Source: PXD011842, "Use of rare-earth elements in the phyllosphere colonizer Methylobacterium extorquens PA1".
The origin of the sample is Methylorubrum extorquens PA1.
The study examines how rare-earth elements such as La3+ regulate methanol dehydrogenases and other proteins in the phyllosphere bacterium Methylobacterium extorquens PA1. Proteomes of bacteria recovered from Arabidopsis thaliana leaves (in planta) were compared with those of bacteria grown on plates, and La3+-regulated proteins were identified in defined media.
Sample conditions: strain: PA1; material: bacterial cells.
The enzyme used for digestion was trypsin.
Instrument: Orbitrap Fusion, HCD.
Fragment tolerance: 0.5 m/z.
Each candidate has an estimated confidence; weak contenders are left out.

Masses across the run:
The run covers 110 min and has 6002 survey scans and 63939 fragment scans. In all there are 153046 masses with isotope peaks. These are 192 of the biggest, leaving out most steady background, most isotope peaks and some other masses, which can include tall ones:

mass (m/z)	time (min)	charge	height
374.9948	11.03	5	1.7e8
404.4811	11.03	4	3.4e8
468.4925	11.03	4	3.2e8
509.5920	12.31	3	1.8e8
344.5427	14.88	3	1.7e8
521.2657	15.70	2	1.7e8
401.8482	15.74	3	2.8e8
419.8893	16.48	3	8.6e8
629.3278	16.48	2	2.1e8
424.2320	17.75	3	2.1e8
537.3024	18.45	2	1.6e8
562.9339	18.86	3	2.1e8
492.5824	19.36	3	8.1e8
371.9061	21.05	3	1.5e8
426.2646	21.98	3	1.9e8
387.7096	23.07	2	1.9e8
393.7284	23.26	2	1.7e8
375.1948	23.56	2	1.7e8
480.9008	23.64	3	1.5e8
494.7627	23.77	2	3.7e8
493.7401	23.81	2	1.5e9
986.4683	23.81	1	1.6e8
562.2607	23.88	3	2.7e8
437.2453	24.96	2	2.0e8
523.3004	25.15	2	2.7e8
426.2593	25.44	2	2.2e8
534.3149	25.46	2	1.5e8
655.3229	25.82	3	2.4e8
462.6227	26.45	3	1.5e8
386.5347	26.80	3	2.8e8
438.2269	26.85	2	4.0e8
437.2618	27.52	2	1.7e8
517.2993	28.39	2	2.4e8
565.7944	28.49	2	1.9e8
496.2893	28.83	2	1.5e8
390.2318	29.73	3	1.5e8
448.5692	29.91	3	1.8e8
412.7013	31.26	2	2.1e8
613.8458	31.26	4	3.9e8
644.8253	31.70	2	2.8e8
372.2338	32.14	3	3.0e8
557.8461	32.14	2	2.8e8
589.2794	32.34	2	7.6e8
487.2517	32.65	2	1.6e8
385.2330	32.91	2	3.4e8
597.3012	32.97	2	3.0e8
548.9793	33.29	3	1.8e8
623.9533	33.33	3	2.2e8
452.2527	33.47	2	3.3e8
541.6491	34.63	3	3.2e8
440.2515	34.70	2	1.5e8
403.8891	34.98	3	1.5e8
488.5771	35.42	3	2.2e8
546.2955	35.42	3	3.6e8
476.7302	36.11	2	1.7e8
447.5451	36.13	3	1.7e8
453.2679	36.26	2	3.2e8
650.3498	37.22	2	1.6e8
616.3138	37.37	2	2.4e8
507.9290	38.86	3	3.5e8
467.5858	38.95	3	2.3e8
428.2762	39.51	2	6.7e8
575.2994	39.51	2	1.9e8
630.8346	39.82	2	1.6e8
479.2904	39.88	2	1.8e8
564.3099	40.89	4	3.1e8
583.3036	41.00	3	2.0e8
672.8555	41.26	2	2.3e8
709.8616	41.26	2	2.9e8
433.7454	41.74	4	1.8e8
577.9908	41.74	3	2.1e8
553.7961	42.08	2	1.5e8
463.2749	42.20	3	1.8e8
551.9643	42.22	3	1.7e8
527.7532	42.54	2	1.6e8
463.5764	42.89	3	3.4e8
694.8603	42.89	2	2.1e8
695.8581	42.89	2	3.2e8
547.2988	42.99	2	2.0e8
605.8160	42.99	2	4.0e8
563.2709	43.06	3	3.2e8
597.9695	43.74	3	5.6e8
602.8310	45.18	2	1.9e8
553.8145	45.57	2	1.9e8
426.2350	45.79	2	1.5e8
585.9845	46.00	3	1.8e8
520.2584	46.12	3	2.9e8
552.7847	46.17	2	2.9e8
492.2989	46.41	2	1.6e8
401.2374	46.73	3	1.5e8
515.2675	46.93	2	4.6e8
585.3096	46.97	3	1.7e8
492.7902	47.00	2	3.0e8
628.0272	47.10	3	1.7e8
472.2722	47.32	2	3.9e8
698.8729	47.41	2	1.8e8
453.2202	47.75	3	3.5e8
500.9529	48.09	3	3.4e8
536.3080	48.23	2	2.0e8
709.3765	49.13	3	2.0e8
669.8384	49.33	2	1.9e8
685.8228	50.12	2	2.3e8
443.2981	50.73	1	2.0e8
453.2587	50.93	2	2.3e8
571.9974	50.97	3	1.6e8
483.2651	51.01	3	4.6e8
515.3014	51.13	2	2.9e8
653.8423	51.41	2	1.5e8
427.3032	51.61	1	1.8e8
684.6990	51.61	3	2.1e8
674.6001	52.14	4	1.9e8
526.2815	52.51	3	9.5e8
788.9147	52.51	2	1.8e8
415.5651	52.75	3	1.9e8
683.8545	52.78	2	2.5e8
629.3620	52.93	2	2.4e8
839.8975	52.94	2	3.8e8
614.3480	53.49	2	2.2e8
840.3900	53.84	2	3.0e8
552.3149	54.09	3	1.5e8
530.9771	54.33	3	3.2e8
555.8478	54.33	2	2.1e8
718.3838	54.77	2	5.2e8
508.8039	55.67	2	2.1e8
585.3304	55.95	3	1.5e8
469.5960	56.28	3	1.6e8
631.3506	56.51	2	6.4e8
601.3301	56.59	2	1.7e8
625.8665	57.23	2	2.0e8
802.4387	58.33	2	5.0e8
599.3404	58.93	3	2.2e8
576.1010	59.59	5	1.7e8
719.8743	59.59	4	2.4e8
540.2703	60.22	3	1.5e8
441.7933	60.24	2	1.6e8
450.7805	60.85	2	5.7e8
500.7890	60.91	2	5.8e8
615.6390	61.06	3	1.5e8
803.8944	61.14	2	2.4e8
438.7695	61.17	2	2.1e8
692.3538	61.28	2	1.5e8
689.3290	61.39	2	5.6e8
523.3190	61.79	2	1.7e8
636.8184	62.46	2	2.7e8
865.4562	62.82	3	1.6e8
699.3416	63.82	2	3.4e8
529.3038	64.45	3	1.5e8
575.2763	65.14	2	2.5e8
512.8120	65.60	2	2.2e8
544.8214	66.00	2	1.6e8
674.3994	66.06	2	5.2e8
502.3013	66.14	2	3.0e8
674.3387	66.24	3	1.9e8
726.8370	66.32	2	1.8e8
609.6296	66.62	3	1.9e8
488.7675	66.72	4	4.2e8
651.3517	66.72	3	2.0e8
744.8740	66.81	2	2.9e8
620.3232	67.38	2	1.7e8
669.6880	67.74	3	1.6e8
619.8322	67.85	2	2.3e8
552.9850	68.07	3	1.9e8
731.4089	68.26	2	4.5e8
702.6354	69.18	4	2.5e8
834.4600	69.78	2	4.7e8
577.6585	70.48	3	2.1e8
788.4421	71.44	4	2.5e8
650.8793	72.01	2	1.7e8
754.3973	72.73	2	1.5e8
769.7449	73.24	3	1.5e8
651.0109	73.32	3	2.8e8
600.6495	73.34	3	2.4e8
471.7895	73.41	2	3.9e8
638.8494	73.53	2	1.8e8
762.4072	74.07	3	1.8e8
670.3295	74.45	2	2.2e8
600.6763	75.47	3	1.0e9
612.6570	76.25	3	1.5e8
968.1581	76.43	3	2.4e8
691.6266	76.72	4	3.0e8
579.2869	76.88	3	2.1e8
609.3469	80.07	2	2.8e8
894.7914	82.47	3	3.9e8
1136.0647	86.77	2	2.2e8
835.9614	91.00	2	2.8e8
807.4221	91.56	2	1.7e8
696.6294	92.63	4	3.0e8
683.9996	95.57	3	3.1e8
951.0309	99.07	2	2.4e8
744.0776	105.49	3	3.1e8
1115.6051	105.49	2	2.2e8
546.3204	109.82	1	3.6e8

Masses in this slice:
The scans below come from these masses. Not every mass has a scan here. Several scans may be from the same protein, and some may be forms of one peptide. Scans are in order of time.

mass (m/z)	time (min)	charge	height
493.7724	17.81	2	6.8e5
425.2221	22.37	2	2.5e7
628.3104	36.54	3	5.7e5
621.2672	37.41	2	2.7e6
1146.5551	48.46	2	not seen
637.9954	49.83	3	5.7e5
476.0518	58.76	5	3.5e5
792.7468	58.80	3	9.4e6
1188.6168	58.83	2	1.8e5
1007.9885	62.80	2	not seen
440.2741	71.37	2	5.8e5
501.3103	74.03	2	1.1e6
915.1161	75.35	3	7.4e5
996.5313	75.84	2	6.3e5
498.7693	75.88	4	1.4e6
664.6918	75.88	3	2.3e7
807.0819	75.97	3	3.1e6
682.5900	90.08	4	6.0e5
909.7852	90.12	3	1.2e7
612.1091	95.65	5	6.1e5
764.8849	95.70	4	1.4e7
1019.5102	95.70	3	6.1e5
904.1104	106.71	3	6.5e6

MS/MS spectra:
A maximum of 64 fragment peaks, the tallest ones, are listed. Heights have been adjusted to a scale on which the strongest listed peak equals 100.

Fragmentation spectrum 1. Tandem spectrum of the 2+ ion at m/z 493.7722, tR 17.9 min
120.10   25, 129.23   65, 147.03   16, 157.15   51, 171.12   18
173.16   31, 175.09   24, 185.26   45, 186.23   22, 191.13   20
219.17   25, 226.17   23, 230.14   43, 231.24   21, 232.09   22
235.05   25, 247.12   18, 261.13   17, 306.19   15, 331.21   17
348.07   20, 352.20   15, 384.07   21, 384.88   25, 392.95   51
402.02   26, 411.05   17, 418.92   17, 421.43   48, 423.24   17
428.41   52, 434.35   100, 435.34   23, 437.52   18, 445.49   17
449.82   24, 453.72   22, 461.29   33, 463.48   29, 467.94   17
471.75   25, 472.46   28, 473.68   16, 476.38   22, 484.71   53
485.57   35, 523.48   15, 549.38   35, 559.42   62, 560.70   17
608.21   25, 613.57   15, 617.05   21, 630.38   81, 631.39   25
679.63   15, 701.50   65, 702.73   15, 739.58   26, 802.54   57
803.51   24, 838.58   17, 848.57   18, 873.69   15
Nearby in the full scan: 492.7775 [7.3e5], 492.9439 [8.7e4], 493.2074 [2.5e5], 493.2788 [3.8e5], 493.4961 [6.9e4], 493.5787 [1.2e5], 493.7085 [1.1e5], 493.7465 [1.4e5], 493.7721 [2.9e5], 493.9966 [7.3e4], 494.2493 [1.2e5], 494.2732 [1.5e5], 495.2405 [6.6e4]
Hits:
  LATAANNVGR | 99%
From: Chemotaxis protein (TK0001_1599, A0A2N9ALH3, Methylorubrum extorquens)
Peak assignments: a2 or y1-H2O (157.15), y1 (175.09), b2 (185.26), y3 (331.21), y8 2+ (402.02), b5 (428.41), y9 2+ (437.52), y4 (445.49), precursor-H2O 2+ (484.71), y5 (559.42), y6 (630.38), y6 isotope (631.39), y7 (701.50), y8 (802.54), y8 isotope (803.51), y9 (873.69)

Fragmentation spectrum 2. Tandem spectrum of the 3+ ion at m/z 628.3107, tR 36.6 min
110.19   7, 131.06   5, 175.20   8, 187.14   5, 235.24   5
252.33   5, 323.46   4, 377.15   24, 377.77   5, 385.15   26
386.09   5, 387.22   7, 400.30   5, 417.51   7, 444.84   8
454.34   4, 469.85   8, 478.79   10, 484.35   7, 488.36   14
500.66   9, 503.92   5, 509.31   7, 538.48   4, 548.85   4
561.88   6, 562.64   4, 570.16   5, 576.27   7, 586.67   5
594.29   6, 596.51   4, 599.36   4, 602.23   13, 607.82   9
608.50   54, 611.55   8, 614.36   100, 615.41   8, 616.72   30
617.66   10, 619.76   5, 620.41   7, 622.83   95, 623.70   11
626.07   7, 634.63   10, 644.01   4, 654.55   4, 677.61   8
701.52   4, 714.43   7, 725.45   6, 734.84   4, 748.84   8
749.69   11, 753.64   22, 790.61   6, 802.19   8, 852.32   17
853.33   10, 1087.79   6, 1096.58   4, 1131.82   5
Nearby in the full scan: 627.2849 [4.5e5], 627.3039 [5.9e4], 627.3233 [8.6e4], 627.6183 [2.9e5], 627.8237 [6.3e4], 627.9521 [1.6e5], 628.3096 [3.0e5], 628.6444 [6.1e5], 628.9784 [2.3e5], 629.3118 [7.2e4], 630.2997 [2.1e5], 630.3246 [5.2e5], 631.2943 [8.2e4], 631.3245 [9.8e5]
Hits:
  [Carbamyl]-HTGREYETIHQALER | 75%
  other | 25%
From: ATP-dependent Clp protease proteolytic subunit (clpP, A9W5F5, Methylorubrum extorquens), if the peptide is right
Peak assignments: Imm-H (110.19), y1 (175.20), y3 (417.51), y8 2+ (484.35), y4 (488.36), b8 2+ (509.31), y9 2+ (548.85), y5 (616.72), y5 isotope (617.66), b10 2+ (634.63), y6 (753.64), b13 2+ (790.61), y14 2+ (852.32), y9 (1096.58)

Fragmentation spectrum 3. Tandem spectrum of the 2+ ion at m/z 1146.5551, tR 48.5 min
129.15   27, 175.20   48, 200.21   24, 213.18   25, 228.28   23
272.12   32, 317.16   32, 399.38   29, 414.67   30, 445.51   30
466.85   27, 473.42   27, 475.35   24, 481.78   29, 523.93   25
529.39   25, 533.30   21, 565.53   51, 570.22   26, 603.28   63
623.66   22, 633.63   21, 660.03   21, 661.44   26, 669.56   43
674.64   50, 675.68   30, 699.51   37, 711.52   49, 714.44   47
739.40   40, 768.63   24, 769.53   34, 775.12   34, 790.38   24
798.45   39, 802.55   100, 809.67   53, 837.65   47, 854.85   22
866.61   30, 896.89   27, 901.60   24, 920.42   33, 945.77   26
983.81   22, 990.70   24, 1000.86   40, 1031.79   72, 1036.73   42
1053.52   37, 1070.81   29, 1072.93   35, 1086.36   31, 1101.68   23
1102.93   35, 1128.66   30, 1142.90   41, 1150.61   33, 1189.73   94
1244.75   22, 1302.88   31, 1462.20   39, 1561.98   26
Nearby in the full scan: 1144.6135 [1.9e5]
Hits:
  AMSNAAGQTSALSASAAQASAQAAR | 99%
From: Chemotaxis protein (TK0001_1599, A0A2N9ALH3, Methylorubrum extorquens)
Peak assignments: y1 or a2 (175.20), y2-H2O (228.28), b3-H2O (272.12), y3 (317.16), y4 (445.51), b5 (475.35), b6-NH3 (529.39), b7 or y6 (603.28), y7 (674.64), b8-NH3 (714.44), y8 (802.55), b10-H2O (901.60), b11 (990.70), y11 (1031.79), y12 (1102.93), y13 (1189.73), b14-NH3 (1244.75), y14 (1302.88), y17 (1561.98)

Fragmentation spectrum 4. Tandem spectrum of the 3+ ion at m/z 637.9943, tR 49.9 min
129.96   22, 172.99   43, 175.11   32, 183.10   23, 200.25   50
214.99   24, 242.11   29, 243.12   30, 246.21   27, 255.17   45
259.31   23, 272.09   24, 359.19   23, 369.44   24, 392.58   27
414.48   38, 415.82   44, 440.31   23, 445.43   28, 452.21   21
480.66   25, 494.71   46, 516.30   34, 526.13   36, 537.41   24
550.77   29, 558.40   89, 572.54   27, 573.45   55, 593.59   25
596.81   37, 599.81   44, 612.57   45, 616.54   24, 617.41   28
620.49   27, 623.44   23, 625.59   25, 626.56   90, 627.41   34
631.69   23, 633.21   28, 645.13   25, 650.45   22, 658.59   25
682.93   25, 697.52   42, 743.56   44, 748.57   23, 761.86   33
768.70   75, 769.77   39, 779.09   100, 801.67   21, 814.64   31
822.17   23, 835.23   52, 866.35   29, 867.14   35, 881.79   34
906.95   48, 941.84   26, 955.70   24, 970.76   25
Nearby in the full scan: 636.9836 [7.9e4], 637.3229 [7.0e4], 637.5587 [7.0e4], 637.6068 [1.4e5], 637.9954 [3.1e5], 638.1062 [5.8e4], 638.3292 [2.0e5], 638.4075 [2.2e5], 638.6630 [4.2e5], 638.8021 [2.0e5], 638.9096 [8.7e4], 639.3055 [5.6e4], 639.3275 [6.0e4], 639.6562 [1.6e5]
Hits:
  VGQAASM[Oxidation]GSLLLAAGEAGHR | 99%
From: ATP-dependent Clp protease proteolytic subunit (clpP, A9W5F5, Methylorubrum extorquens)
Peak assignments: y1 (175.11), y3 (369.44), y4 (440.31), b11 2+ (516.30), y6 (626.56), y6 isotope (627.41), y7 (697.52), y15 2+ (743.56), y8 (768.70), y8 isotope (769.77), y16 2+ (779.09), y17 2+ (814.64), y9 (881.79)

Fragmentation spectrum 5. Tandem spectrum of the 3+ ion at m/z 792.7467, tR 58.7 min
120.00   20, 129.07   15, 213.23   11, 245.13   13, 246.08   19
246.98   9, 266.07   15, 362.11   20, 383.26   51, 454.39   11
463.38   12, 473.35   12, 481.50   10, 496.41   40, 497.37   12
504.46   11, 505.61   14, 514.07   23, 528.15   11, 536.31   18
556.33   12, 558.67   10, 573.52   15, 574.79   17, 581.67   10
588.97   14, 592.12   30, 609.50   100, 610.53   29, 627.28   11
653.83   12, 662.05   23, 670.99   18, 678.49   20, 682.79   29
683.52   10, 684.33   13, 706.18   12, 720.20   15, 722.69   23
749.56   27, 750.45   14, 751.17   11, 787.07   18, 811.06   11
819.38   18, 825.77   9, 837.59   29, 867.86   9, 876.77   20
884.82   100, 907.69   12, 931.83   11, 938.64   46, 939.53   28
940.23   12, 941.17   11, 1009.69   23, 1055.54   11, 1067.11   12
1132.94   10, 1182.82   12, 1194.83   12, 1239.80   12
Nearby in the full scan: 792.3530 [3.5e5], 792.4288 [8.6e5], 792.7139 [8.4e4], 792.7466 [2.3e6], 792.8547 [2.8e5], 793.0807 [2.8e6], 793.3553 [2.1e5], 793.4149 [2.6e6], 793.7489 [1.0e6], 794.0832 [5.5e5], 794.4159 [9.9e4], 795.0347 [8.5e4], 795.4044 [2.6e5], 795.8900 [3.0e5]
Hits:
  IMVHQPSGGFQGQATDILIHAR | 99%
From: ATP-dependent Clp protease proteolytic subunit (clpP, A9W5F5, Methylorubrum extorquens)
Peak assignments: b2 (245.13), y3 (383.26), b9 2+ (454.39), b4-H2O (463.38), b4 (481.50), y4 (496.41), y4 isotope (497.37), y9 2+ (505.61), b10 2+ (528.15), b11 2+ (592.12), y5 (609.50), y5 isotope (610.53), y12 2+ (662.05), a6 or y19 3+ (678.49), b13 2+ (684.33), b14 2+ (720.20), y6 (722.69), precursor-H2O 3+ (787.07), y7 (837.59), y17 2+ or b17 2+ (884.82), b9 (907.69), y8 (938.64), y8 isotope (939.53), y9 (1009.69), b11 (1182.82), y11 (1194.83), b12 (1239.80)

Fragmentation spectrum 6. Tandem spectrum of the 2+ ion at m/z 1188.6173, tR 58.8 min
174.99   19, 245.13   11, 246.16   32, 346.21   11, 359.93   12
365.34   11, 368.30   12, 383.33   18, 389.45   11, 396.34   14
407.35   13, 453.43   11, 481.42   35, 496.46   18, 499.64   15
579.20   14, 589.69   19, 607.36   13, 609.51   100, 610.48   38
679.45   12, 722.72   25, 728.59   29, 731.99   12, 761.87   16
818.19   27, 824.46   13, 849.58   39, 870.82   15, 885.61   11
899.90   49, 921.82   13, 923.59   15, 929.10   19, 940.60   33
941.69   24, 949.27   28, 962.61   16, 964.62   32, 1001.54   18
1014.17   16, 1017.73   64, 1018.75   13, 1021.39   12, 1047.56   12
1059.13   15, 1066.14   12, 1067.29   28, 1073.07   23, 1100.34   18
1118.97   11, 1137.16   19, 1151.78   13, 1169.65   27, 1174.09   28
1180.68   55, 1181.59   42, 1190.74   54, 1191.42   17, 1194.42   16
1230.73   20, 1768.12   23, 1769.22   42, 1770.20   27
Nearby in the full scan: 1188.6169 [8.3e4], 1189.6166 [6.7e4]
The same neutral mass as scan 5, in a different charge state and at about the same time. The peaks in common include scan 5's b4, y3, y4 and y6.
Hits:
  IMVHQPSGGFQGQATDILIHAR | 99%
From: ATP-dependent Clp protease proteolytic subunit (clpP, A9W5F5, Methylorubrum extorquens)
Peak assignments: y2 (246.16), y3-H2O (365.34), y3 (383.33), a4 (453.43), b4 (481.42), y4 (496.46), y5 or b5 (609.51), y6 (722.72), y17 (1768.12)

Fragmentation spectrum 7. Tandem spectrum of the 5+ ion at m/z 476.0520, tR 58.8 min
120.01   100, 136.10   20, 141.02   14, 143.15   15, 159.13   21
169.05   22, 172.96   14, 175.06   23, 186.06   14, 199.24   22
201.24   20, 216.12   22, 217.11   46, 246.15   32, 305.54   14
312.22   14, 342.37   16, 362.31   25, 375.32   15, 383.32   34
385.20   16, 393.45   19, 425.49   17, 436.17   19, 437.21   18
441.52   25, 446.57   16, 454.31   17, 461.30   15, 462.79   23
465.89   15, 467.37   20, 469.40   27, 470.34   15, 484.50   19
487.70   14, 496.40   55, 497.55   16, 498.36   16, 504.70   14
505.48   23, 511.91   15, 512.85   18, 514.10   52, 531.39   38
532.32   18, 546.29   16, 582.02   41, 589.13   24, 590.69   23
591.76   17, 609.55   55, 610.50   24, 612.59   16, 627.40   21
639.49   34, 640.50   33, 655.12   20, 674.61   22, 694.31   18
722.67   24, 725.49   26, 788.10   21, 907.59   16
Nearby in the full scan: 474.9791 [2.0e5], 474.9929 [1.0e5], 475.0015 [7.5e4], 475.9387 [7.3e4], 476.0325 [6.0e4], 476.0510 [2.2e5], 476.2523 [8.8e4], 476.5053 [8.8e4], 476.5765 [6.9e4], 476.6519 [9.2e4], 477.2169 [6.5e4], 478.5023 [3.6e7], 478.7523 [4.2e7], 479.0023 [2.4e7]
The same neutral mass as scan 6, in a different charge state and at about the same time. Shared peaks include that scan's y2, y3, y4 and y6.
Hits:
  IMVHQPSGGFQGQATDILIHAR | 99%
From: ATP-dependent Clp protease proteolytic subunit (clpP, A9W5F5, Methylorubrum extorquens)
Peak assignments: Imm-F (120.01), y1 (175.06), a2 (217.11), y2 (246.15), b5 2+ or y5 2+ (305.54), y3 (383.32), b9 2+ (454.31), y4 (496.40), y4 isotope (497.55), y5 (609.55), y5 isotope (610.50), y6 (722.67), b9 (907.59)

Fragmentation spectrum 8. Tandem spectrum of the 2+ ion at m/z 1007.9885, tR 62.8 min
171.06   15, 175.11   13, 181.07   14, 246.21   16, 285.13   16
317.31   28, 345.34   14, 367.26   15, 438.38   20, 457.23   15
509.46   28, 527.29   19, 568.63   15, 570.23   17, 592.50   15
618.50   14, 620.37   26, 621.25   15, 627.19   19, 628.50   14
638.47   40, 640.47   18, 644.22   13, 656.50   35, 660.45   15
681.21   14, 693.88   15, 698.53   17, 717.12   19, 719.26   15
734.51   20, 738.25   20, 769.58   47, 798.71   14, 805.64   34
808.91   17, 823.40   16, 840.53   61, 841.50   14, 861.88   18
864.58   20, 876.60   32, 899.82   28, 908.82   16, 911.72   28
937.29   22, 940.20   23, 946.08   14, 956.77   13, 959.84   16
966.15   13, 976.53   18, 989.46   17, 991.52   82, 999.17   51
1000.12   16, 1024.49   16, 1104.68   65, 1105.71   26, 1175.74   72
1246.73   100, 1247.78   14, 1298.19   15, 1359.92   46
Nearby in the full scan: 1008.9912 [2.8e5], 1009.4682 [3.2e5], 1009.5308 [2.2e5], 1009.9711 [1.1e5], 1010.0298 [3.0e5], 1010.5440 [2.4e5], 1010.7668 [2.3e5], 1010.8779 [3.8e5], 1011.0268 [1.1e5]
Hits:
  AAGPTEEIAALDAANTSDAAR | 99%
From: Chemotaxis protein (TK0001_1599, A0A2N9ALH3, Methylorubrum extorquens)
Peak assignments: y1 (175.11), y2 (246.21), y3 (317.31), b6-H2O (509.46), b6 (527.29), y6 (620.37), a7 (628.50), b7-H2O (638.47), b7 (656.50), y7 (734.51), b8 (769.58), y8 (805.64), b9 (840.53), b9 isotope (841.50), y9 (876.60), y18 2+ (908.82), b10 (911.72), y19 2+ (937.29), y10 (991.52), precursor-H2O 2+ (999.17), b11 (1024.49), y11 (1104.68), y11 isotope (1105.71), y12 (1175.74), y13 (1246.73), y13 isotope (1247.78), y14 (1359.92)

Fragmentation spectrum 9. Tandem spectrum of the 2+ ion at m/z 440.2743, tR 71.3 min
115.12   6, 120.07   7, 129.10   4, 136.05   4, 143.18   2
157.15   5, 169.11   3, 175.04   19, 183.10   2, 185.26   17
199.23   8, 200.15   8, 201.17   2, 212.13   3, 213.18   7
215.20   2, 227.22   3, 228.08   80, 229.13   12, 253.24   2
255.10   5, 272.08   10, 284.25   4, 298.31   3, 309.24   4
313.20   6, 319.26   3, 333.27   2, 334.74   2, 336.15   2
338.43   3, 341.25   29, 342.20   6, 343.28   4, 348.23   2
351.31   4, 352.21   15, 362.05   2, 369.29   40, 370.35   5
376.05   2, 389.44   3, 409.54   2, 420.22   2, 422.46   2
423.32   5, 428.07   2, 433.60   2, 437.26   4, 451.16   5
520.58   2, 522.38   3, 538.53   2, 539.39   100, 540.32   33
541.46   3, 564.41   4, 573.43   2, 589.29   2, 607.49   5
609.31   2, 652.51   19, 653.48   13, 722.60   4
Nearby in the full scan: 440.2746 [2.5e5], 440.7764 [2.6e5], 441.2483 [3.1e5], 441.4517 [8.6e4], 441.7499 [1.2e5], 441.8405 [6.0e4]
Hits:
  RALRHAR | 80%
  other | 20%
From: Initiator Rep protein domain-containing protein (KEC54_11120, A0AAX3WN96, Methylorubrum extorquens), if the peptide is right
Peak assignments: a1 (129.10), y1-H2O (157.15), y1 (175.04), b2 (228.08), a3 (313.20), b3 (341.25), y4-NH3 (522.38), y4 (539.39), y4 isotope (540.32), y5 (652.51)

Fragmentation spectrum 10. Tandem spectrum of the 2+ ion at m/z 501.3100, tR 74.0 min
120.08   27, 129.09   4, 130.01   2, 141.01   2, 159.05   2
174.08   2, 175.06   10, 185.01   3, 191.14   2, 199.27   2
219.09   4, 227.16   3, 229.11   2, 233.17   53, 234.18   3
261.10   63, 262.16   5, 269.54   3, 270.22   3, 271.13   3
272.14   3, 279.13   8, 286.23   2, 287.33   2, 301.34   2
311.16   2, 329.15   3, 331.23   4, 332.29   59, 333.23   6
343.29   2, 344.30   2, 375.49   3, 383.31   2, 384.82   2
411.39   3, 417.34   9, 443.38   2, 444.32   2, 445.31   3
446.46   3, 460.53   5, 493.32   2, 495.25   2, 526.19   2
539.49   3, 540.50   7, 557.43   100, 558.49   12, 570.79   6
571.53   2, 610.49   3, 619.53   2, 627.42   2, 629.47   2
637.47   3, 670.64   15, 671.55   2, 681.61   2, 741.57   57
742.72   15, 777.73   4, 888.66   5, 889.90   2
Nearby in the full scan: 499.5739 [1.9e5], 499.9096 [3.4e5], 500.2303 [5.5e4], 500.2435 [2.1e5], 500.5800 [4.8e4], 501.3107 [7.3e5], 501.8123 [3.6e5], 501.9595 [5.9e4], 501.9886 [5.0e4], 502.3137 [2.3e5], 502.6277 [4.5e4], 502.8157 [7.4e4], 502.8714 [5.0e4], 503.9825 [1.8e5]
Hits:
  MKAIILAGGK | 90%
From: Nucleotidyl transferase (TK0001_1615, A0A2N9ALI1, Methylorubrum extorquens)
Peak assignments: y3 (261.10), b3 (331.23), y4 (332.29), b4 (444.32), y5 (445.31), b5-H2O (539.49), b5 (557.43), y6 (558.49), b6 (670.64), b7 (741.57)

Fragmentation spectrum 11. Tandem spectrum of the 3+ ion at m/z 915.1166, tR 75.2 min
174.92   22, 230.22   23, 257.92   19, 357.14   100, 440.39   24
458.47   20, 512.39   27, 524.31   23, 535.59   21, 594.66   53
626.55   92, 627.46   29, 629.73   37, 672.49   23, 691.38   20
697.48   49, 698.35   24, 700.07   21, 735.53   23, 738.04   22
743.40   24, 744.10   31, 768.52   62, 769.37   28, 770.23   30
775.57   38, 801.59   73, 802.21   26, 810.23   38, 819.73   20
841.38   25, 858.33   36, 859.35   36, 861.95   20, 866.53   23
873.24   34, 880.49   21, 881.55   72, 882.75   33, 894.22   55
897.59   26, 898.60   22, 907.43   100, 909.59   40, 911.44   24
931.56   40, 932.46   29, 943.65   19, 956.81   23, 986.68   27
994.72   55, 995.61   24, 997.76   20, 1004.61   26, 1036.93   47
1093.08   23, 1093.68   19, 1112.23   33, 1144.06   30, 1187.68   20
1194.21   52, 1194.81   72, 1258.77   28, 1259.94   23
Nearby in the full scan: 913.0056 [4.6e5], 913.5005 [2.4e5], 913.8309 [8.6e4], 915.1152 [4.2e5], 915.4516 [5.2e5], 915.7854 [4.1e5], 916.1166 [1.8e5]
Relative to scan 4, the neutral mass is about 831.37 Da heavier. The peaks in common include that scan's y4, y7, y8, y9 and y15 2+.
Hits:
  C[Carbamidomethyl]PVTTLC[Carbamidomethyl]VGQAASM[Oxidation]GSLLLAAGEAGHR | 99%
From: ATP-dependent Clp protease proteolytic subunit (clpP, A9W5F5, Methylorubrum extorquens)
Peak assignments: a2 (230.22), b3 (357.14), y4 (440.39), b4 (458.47), y13 2+ or y6 (626.55), b6 (672.49), y7 (697.48), y7 isotope (698.35), y14 2+ (700.07), b14-H2O 2+ (738.04), y15 2+ (743.40), y8 (768.52), y8 isotope (769.37), b15 2+ (775.57), b16-H2O 2+ (810.23), y26 3+ (861.95), b17-H2O 2+ (866.53), y9 (881.55), y9 isotope (882.75), y19 2+ (907.43), precursor-H2O 3+ (909.59), b8 (931.56), b8 isotope (932.46), y20 2+ (956.81), y10 (994.72), y10 isotope (995.61), y21 2+ (1036.93), y22 2+ (1093.08), b11 (1187.68), y24 2+ (1194.21), y12 (1194.81), b12 (1258.77), b12 isotope (1259.94)

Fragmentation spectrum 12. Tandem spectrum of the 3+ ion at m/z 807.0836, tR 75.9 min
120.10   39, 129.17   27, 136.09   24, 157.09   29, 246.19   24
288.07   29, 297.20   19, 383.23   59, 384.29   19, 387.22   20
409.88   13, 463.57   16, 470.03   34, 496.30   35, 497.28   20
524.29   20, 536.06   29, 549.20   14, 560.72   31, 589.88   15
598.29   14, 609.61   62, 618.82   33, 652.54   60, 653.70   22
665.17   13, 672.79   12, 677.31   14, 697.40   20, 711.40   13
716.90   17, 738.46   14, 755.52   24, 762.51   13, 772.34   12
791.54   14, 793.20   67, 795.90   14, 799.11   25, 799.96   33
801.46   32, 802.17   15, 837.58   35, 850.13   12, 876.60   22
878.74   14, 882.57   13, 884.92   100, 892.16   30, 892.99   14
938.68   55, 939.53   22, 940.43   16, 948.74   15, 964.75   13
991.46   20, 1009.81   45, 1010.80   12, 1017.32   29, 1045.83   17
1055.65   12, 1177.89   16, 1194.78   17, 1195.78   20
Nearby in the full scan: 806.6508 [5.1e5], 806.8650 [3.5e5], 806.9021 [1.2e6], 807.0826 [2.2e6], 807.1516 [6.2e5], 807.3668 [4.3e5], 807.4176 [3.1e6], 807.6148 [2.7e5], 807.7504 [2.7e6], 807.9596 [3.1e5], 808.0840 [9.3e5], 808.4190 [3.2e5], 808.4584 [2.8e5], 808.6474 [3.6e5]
Against scan 7, the neutral mass is about 43.01 Da heavier. Recurring here: that scan's y2, y3, y4 and y5.
Hits:
  [Carbamyl]-IMVHQPSGGFQGQATDILIHAR | 85%
  other | 15%
From: ATP-dependent Clp protease proteolytic subunit (clpP, A9W5F5, Methylorubrum extorquens)
Peak assignments: Imm-F (120.10), a1 (129.17), b1 (157.09), y2 (246.19), b2 (288.07), y3 (383.23), y3 isotope (384.29), b3 (387.22), y8 2+ (470.03), y4 (496.30), b4 (524.29), y11 2+ (598.29), y5 (609.61), b5 (652.54), b5 isotope (653.70), precursor-H2O 3+ (801.46), y7 (837.58), y17 2+ (884.92), y8 (938.68), y8 isotope (939.53), y18 2+ (948.74), y9 (1009.81), y9 isotope (1010.80), y19 2+ (1017.32), y11 (1194.78)

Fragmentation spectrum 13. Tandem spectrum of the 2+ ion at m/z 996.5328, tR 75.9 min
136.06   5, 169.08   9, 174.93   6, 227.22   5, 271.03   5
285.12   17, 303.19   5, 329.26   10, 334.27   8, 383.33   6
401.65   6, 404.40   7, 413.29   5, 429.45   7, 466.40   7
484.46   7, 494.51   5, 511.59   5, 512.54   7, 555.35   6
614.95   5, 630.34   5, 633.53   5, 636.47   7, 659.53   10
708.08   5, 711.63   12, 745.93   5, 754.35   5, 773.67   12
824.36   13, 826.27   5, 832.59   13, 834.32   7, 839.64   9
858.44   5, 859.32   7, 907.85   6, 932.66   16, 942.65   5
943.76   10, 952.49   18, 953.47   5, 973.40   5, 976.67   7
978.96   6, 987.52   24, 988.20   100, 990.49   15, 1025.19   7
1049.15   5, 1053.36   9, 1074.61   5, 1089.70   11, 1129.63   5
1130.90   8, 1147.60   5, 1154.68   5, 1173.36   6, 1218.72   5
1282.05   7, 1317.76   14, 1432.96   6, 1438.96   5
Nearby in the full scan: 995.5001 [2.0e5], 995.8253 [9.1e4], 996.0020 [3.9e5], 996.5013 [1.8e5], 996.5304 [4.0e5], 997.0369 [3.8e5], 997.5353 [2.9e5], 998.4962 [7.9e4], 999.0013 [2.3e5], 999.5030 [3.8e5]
Hits:
  EFGLIDDILHKRPEPAAA | 99%
From: ATP-dependent Clp protease proteolytic subunit (clpP, A9W5F5, Methylorubrum extorquens)
Peak assignments: y4 (329.26), b3 (334.27), b4-H2O (429.45), y6 (555.35), y12 2+ (659.53), y7 (711.63), y14 2+ (773.67), b14 2+ (832.59), y8 (839.64), y9 (976.67), precursor-H2O 2+ (987.52), y10 (1089.70), y12 (1317.76), y13 (1432.96)

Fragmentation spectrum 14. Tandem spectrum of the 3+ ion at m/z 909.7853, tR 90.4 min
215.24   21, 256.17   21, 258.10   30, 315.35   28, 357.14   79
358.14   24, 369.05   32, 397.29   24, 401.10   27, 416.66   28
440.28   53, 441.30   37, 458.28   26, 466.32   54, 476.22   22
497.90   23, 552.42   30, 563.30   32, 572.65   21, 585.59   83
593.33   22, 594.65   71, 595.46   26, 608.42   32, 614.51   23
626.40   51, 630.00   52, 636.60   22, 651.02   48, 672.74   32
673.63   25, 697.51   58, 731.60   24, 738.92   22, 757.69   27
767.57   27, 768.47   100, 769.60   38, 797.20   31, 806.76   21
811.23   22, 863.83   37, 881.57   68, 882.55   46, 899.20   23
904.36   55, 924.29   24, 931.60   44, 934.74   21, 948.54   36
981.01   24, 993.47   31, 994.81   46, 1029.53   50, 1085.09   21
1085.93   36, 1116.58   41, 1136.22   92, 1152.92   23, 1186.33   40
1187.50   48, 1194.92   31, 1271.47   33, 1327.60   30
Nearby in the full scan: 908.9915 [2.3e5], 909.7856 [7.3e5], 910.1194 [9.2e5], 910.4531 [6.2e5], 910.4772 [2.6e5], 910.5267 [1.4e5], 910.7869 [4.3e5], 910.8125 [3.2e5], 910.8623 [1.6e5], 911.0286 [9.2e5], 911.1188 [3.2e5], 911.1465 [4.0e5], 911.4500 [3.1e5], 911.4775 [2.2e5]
Against scan 11, the neutral mass is about 15.99 Da lighter. Shared peaks include that scan's b8, b11, y4, y7, y8, y9, y10 and y12. Moved by the same mass, divided by the ion's charge: scan 11's b15 2+ to 767.57, y19 2+ to 899.20, y20 2+ to 948.54, y22 2+ to 1085.09, y24 2+ to 1186.33.
Hits:
  C[Carbamidomethyl]PVTTLC[Carbamidomethyl]VGQAASMGSLLLAAGEAGHR | 95%
From: ATP-dependent Clp protease proteolytic subunit (clpP, A9W5F5, Methylorubrum extorquens)
Peak assignments: b2 (258.10), b3 (357.14), b3 isotope (358.14), y3 (369.05), y4 (440.28), b4 (458.28), y10 2+ (497.90), y6 (626.40), y7 (697.51), b14 2+ (738.92), y23 3+ (757.69), b15 2+ (767.57), y8 (768.47), y8 isotope (769.60), y17 2+ (806.76), b16 2+ (811.23), y9 (881.57), y9 isotope (882.55), y19 2+ (899.20), b18 2+ (924.29), b8 (931.60), y20 2+ (948.54), y10 (994.81), y22 2+ (1085.09), b10 (1116.58), y24 2+ (1186.33), b11 (1187.50), y12 (1194.92)

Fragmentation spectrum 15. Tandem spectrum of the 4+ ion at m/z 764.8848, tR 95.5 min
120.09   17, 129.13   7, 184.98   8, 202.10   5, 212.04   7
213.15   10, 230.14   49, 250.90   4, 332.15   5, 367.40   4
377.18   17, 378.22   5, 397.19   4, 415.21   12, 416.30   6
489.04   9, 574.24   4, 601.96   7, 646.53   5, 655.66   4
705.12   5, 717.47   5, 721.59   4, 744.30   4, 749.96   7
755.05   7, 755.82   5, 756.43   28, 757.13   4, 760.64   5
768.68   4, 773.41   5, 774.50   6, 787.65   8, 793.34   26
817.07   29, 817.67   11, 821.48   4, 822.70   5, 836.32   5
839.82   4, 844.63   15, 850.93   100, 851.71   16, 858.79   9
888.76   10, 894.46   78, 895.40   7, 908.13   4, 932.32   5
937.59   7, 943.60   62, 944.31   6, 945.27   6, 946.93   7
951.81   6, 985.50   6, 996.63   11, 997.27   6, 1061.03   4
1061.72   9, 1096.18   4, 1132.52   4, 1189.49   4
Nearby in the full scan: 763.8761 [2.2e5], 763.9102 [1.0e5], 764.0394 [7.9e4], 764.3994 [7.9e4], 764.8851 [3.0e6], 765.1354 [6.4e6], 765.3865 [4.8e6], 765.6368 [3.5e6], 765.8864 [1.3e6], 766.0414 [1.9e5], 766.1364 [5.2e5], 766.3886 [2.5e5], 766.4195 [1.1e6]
Hits:
  DNFMTADAAKEFGLIDDILHKRPEPAAA | 99%
From: ATP-dependent Clp protease proteolytic subunit (clpP, A9W5F5, Methylorubrum extorquens)
Peak assignments: Imm-F (120.09), a2 (202.10), b2-H2O (212.04), b2-NH3 (213.15), b2 (230.14), b3 (377.18), b3 isotope (378.22), y9 2+ (489.04), y11 2+ (601.96), b14 2+ (756.43), y14 2+ (773.41), y22 3+ (793.34), y23 3+ (817.07), y24-H2O 3+ (844.63), y24 3+ (850.93), y16 2+ (858.79), y25 3+ (894.46), y17 2+ (932.32), y26 3+ (943.60), y18 2+ (996.63), y20 2+ (1096.18)

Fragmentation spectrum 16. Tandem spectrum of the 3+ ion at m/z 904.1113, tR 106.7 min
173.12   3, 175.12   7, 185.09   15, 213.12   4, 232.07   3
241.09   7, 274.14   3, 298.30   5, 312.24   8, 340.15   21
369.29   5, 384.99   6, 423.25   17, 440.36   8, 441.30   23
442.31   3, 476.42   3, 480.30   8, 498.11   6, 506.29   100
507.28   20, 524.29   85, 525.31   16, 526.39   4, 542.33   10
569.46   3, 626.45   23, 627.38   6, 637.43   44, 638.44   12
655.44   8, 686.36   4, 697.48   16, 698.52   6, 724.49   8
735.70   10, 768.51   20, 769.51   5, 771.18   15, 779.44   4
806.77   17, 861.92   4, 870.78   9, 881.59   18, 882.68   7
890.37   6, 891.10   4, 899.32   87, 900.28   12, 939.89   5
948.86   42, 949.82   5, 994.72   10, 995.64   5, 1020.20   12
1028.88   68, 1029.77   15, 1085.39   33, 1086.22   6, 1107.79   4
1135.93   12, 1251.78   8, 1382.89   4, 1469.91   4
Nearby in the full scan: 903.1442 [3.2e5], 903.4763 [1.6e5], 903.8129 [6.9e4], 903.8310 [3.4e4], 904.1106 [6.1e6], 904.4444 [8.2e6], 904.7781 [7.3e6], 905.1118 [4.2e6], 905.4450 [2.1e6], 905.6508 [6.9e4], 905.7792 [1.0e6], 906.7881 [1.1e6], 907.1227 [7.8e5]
Against scan 14, this peptide measures about 17.02 Da lighter. Shared peaks include scan 14's y8, y9, y10, y10 2+, y17 2+, y19 2+, y20 2+ and y22 2+. Shifted by that mass: scan 14's b2 to 241.09, b3 to 340.15, b4 to 441.30.
Hits:
  C[Pyro-carbamidomethyl]PVTTLC[Carbamidomethyl]VGQAASMGSLLLAAGEAGHR | 75%
  other | 25%
From: ATP-dependent Clp protease proteolytic subunit (clpP, A9W5F5, Methylorubrum extorquens), if the peptide is right
Peak assignments: y1 (175.12), a2 (213.12), b2 (241.09), b3 (340.15), y3 (369.29), y8 2+ (384.99), b4-H2O (423.25), y4 (440.36), b4 (441.30), b4 isotope (442.31), y10 2+ (498.11), b5-H2O (524.29), b5-H2O isotope (525.31), b5 (542.33), y5 (569.46), y6 (626.45), y6 isotope (627.38), b6-H2O (637.43), b6-H2O isotope (638.44), b6 (655.44), y7 (697.48), y7 isotope (698.52), y15 2+ (735.70), y8 (768.51), y8 isotope (769.51), y16 2+ (771.18), y17 2+ (806.77), y18 2+ (870.78), y9 (881.59), y9 isotope (882.68), y19 2+ (899.32), y20 2+ (948.86), y10 (994.72), y10 isotope (995.64), y21 2+ (1028.88), y22 2+ (1085.39), y11 (1107.79), y23 2+ (1135.93), y13 (1251.78), y14 (1382.89), y15 (1469.91)

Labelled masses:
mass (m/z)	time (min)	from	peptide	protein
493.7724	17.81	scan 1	LATAANNVGR	Chemotaxis protein (A0A2N9ALH3)
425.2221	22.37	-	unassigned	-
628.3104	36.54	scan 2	[Carbamyl]-HTGREYETIHQALER (uncertain)	clpP, if the peptide is right
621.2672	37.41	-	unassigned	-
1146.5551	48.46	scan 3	AMSNAAGQTSALSASAAQASAQAAR	Chemotaxis protein (A0A2N9ALH3)
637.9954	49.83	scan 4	VGQAASM[Oxidation]GSLLLAAGEAGHR	clpP
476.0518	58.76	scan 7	IMVHQPSGGFQGQATDILIHAR	clpP
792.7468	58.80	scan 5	IMVHQPSGGFQGQATDILIHAR	clpP
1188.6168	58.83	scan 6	IMVHQPSGGFQGQATDILIHAR	clpP
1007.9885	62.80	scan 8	AAGPTEEIAALDAANTSDAAR	Chemotaxis protein (A0A2N9ALH3)
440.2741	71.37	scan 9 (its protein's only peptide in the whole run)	RALRHAR (uncertain)	Initiator Rep protein domain-containing protein (A0AAX3WN96), if the peptide is right (rests on one peptide)
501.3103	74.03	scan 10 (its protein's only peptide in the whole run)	MKAIILAGGK	Nucleotidyl transferase (A0A2N9ALI1) (rests on one peptide)
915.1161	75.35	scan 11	C[Carbamidomethyl]PVTTLC[Carbamidomethyl]VGQAASM[Oxidation]GSLLLAAGEAGHR	clpP
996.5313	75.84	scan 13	EFGLIDDILHKRPEPAAA	clpP
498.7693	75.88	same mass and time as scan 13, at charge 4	EFGLIDDILHKRPEPAAA	clpP
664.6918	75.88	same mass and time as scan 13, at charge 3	EFGLIDDILHKRPEPAAA	clpP
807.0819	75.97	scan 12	[Carbamyl]-IMVHQPSGGFQGQATDILIHAR	clpP
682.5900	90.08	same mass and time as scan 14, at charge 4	C[Carbamidomethyl]PVTTLC[Carbamidomethyl]VGQAASMGSLLLAAGEAGHR	clpP
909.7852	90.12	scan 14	C[Carbamidomethyl]PVTTLC[Carbamidomethyl]VGQAASMGSLLLAAGEAGHR	clpP
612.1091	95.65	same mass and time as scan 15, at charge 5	DNFMTADAAKEFGLIDDILHKRPEPAAA	clpP
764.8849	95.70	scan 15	DNFMTADAAKEFGLIDDILHKRPEPAAA	clpP
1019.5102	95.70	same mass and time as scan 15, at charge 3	DNFMTADAAKEFGLIDDILHKRPEPAAA	clpP
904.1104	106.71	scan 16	C[Pyro-carbamidomethyl]PVTTLC[Carbamidomethyl]VGQAASMGSLLLAAGEAGHR (uncertain)	clpP, if the peptide is right

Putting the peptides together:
- Scans 1, 3 and 8: 3 peptides of Chemotaxis protein (TK0001_1599, A0A2N9ALH3, Methylorubrum extorquens). These scans cover residues 224-244, 433-457 and 504-513 of its 679 residues.
- Scans 4, 5, 6, 7, 11, 12, 13, 14 and 15: 5 peptides of ATP-dependent Clp protease proteolytic subunit (clpP, A9W5F5, Methylorubrum extorquens). These scans cover residues 95-121, 129-150 and 181-208 of its 208 residues. Scans 2 and 16 may belong here too.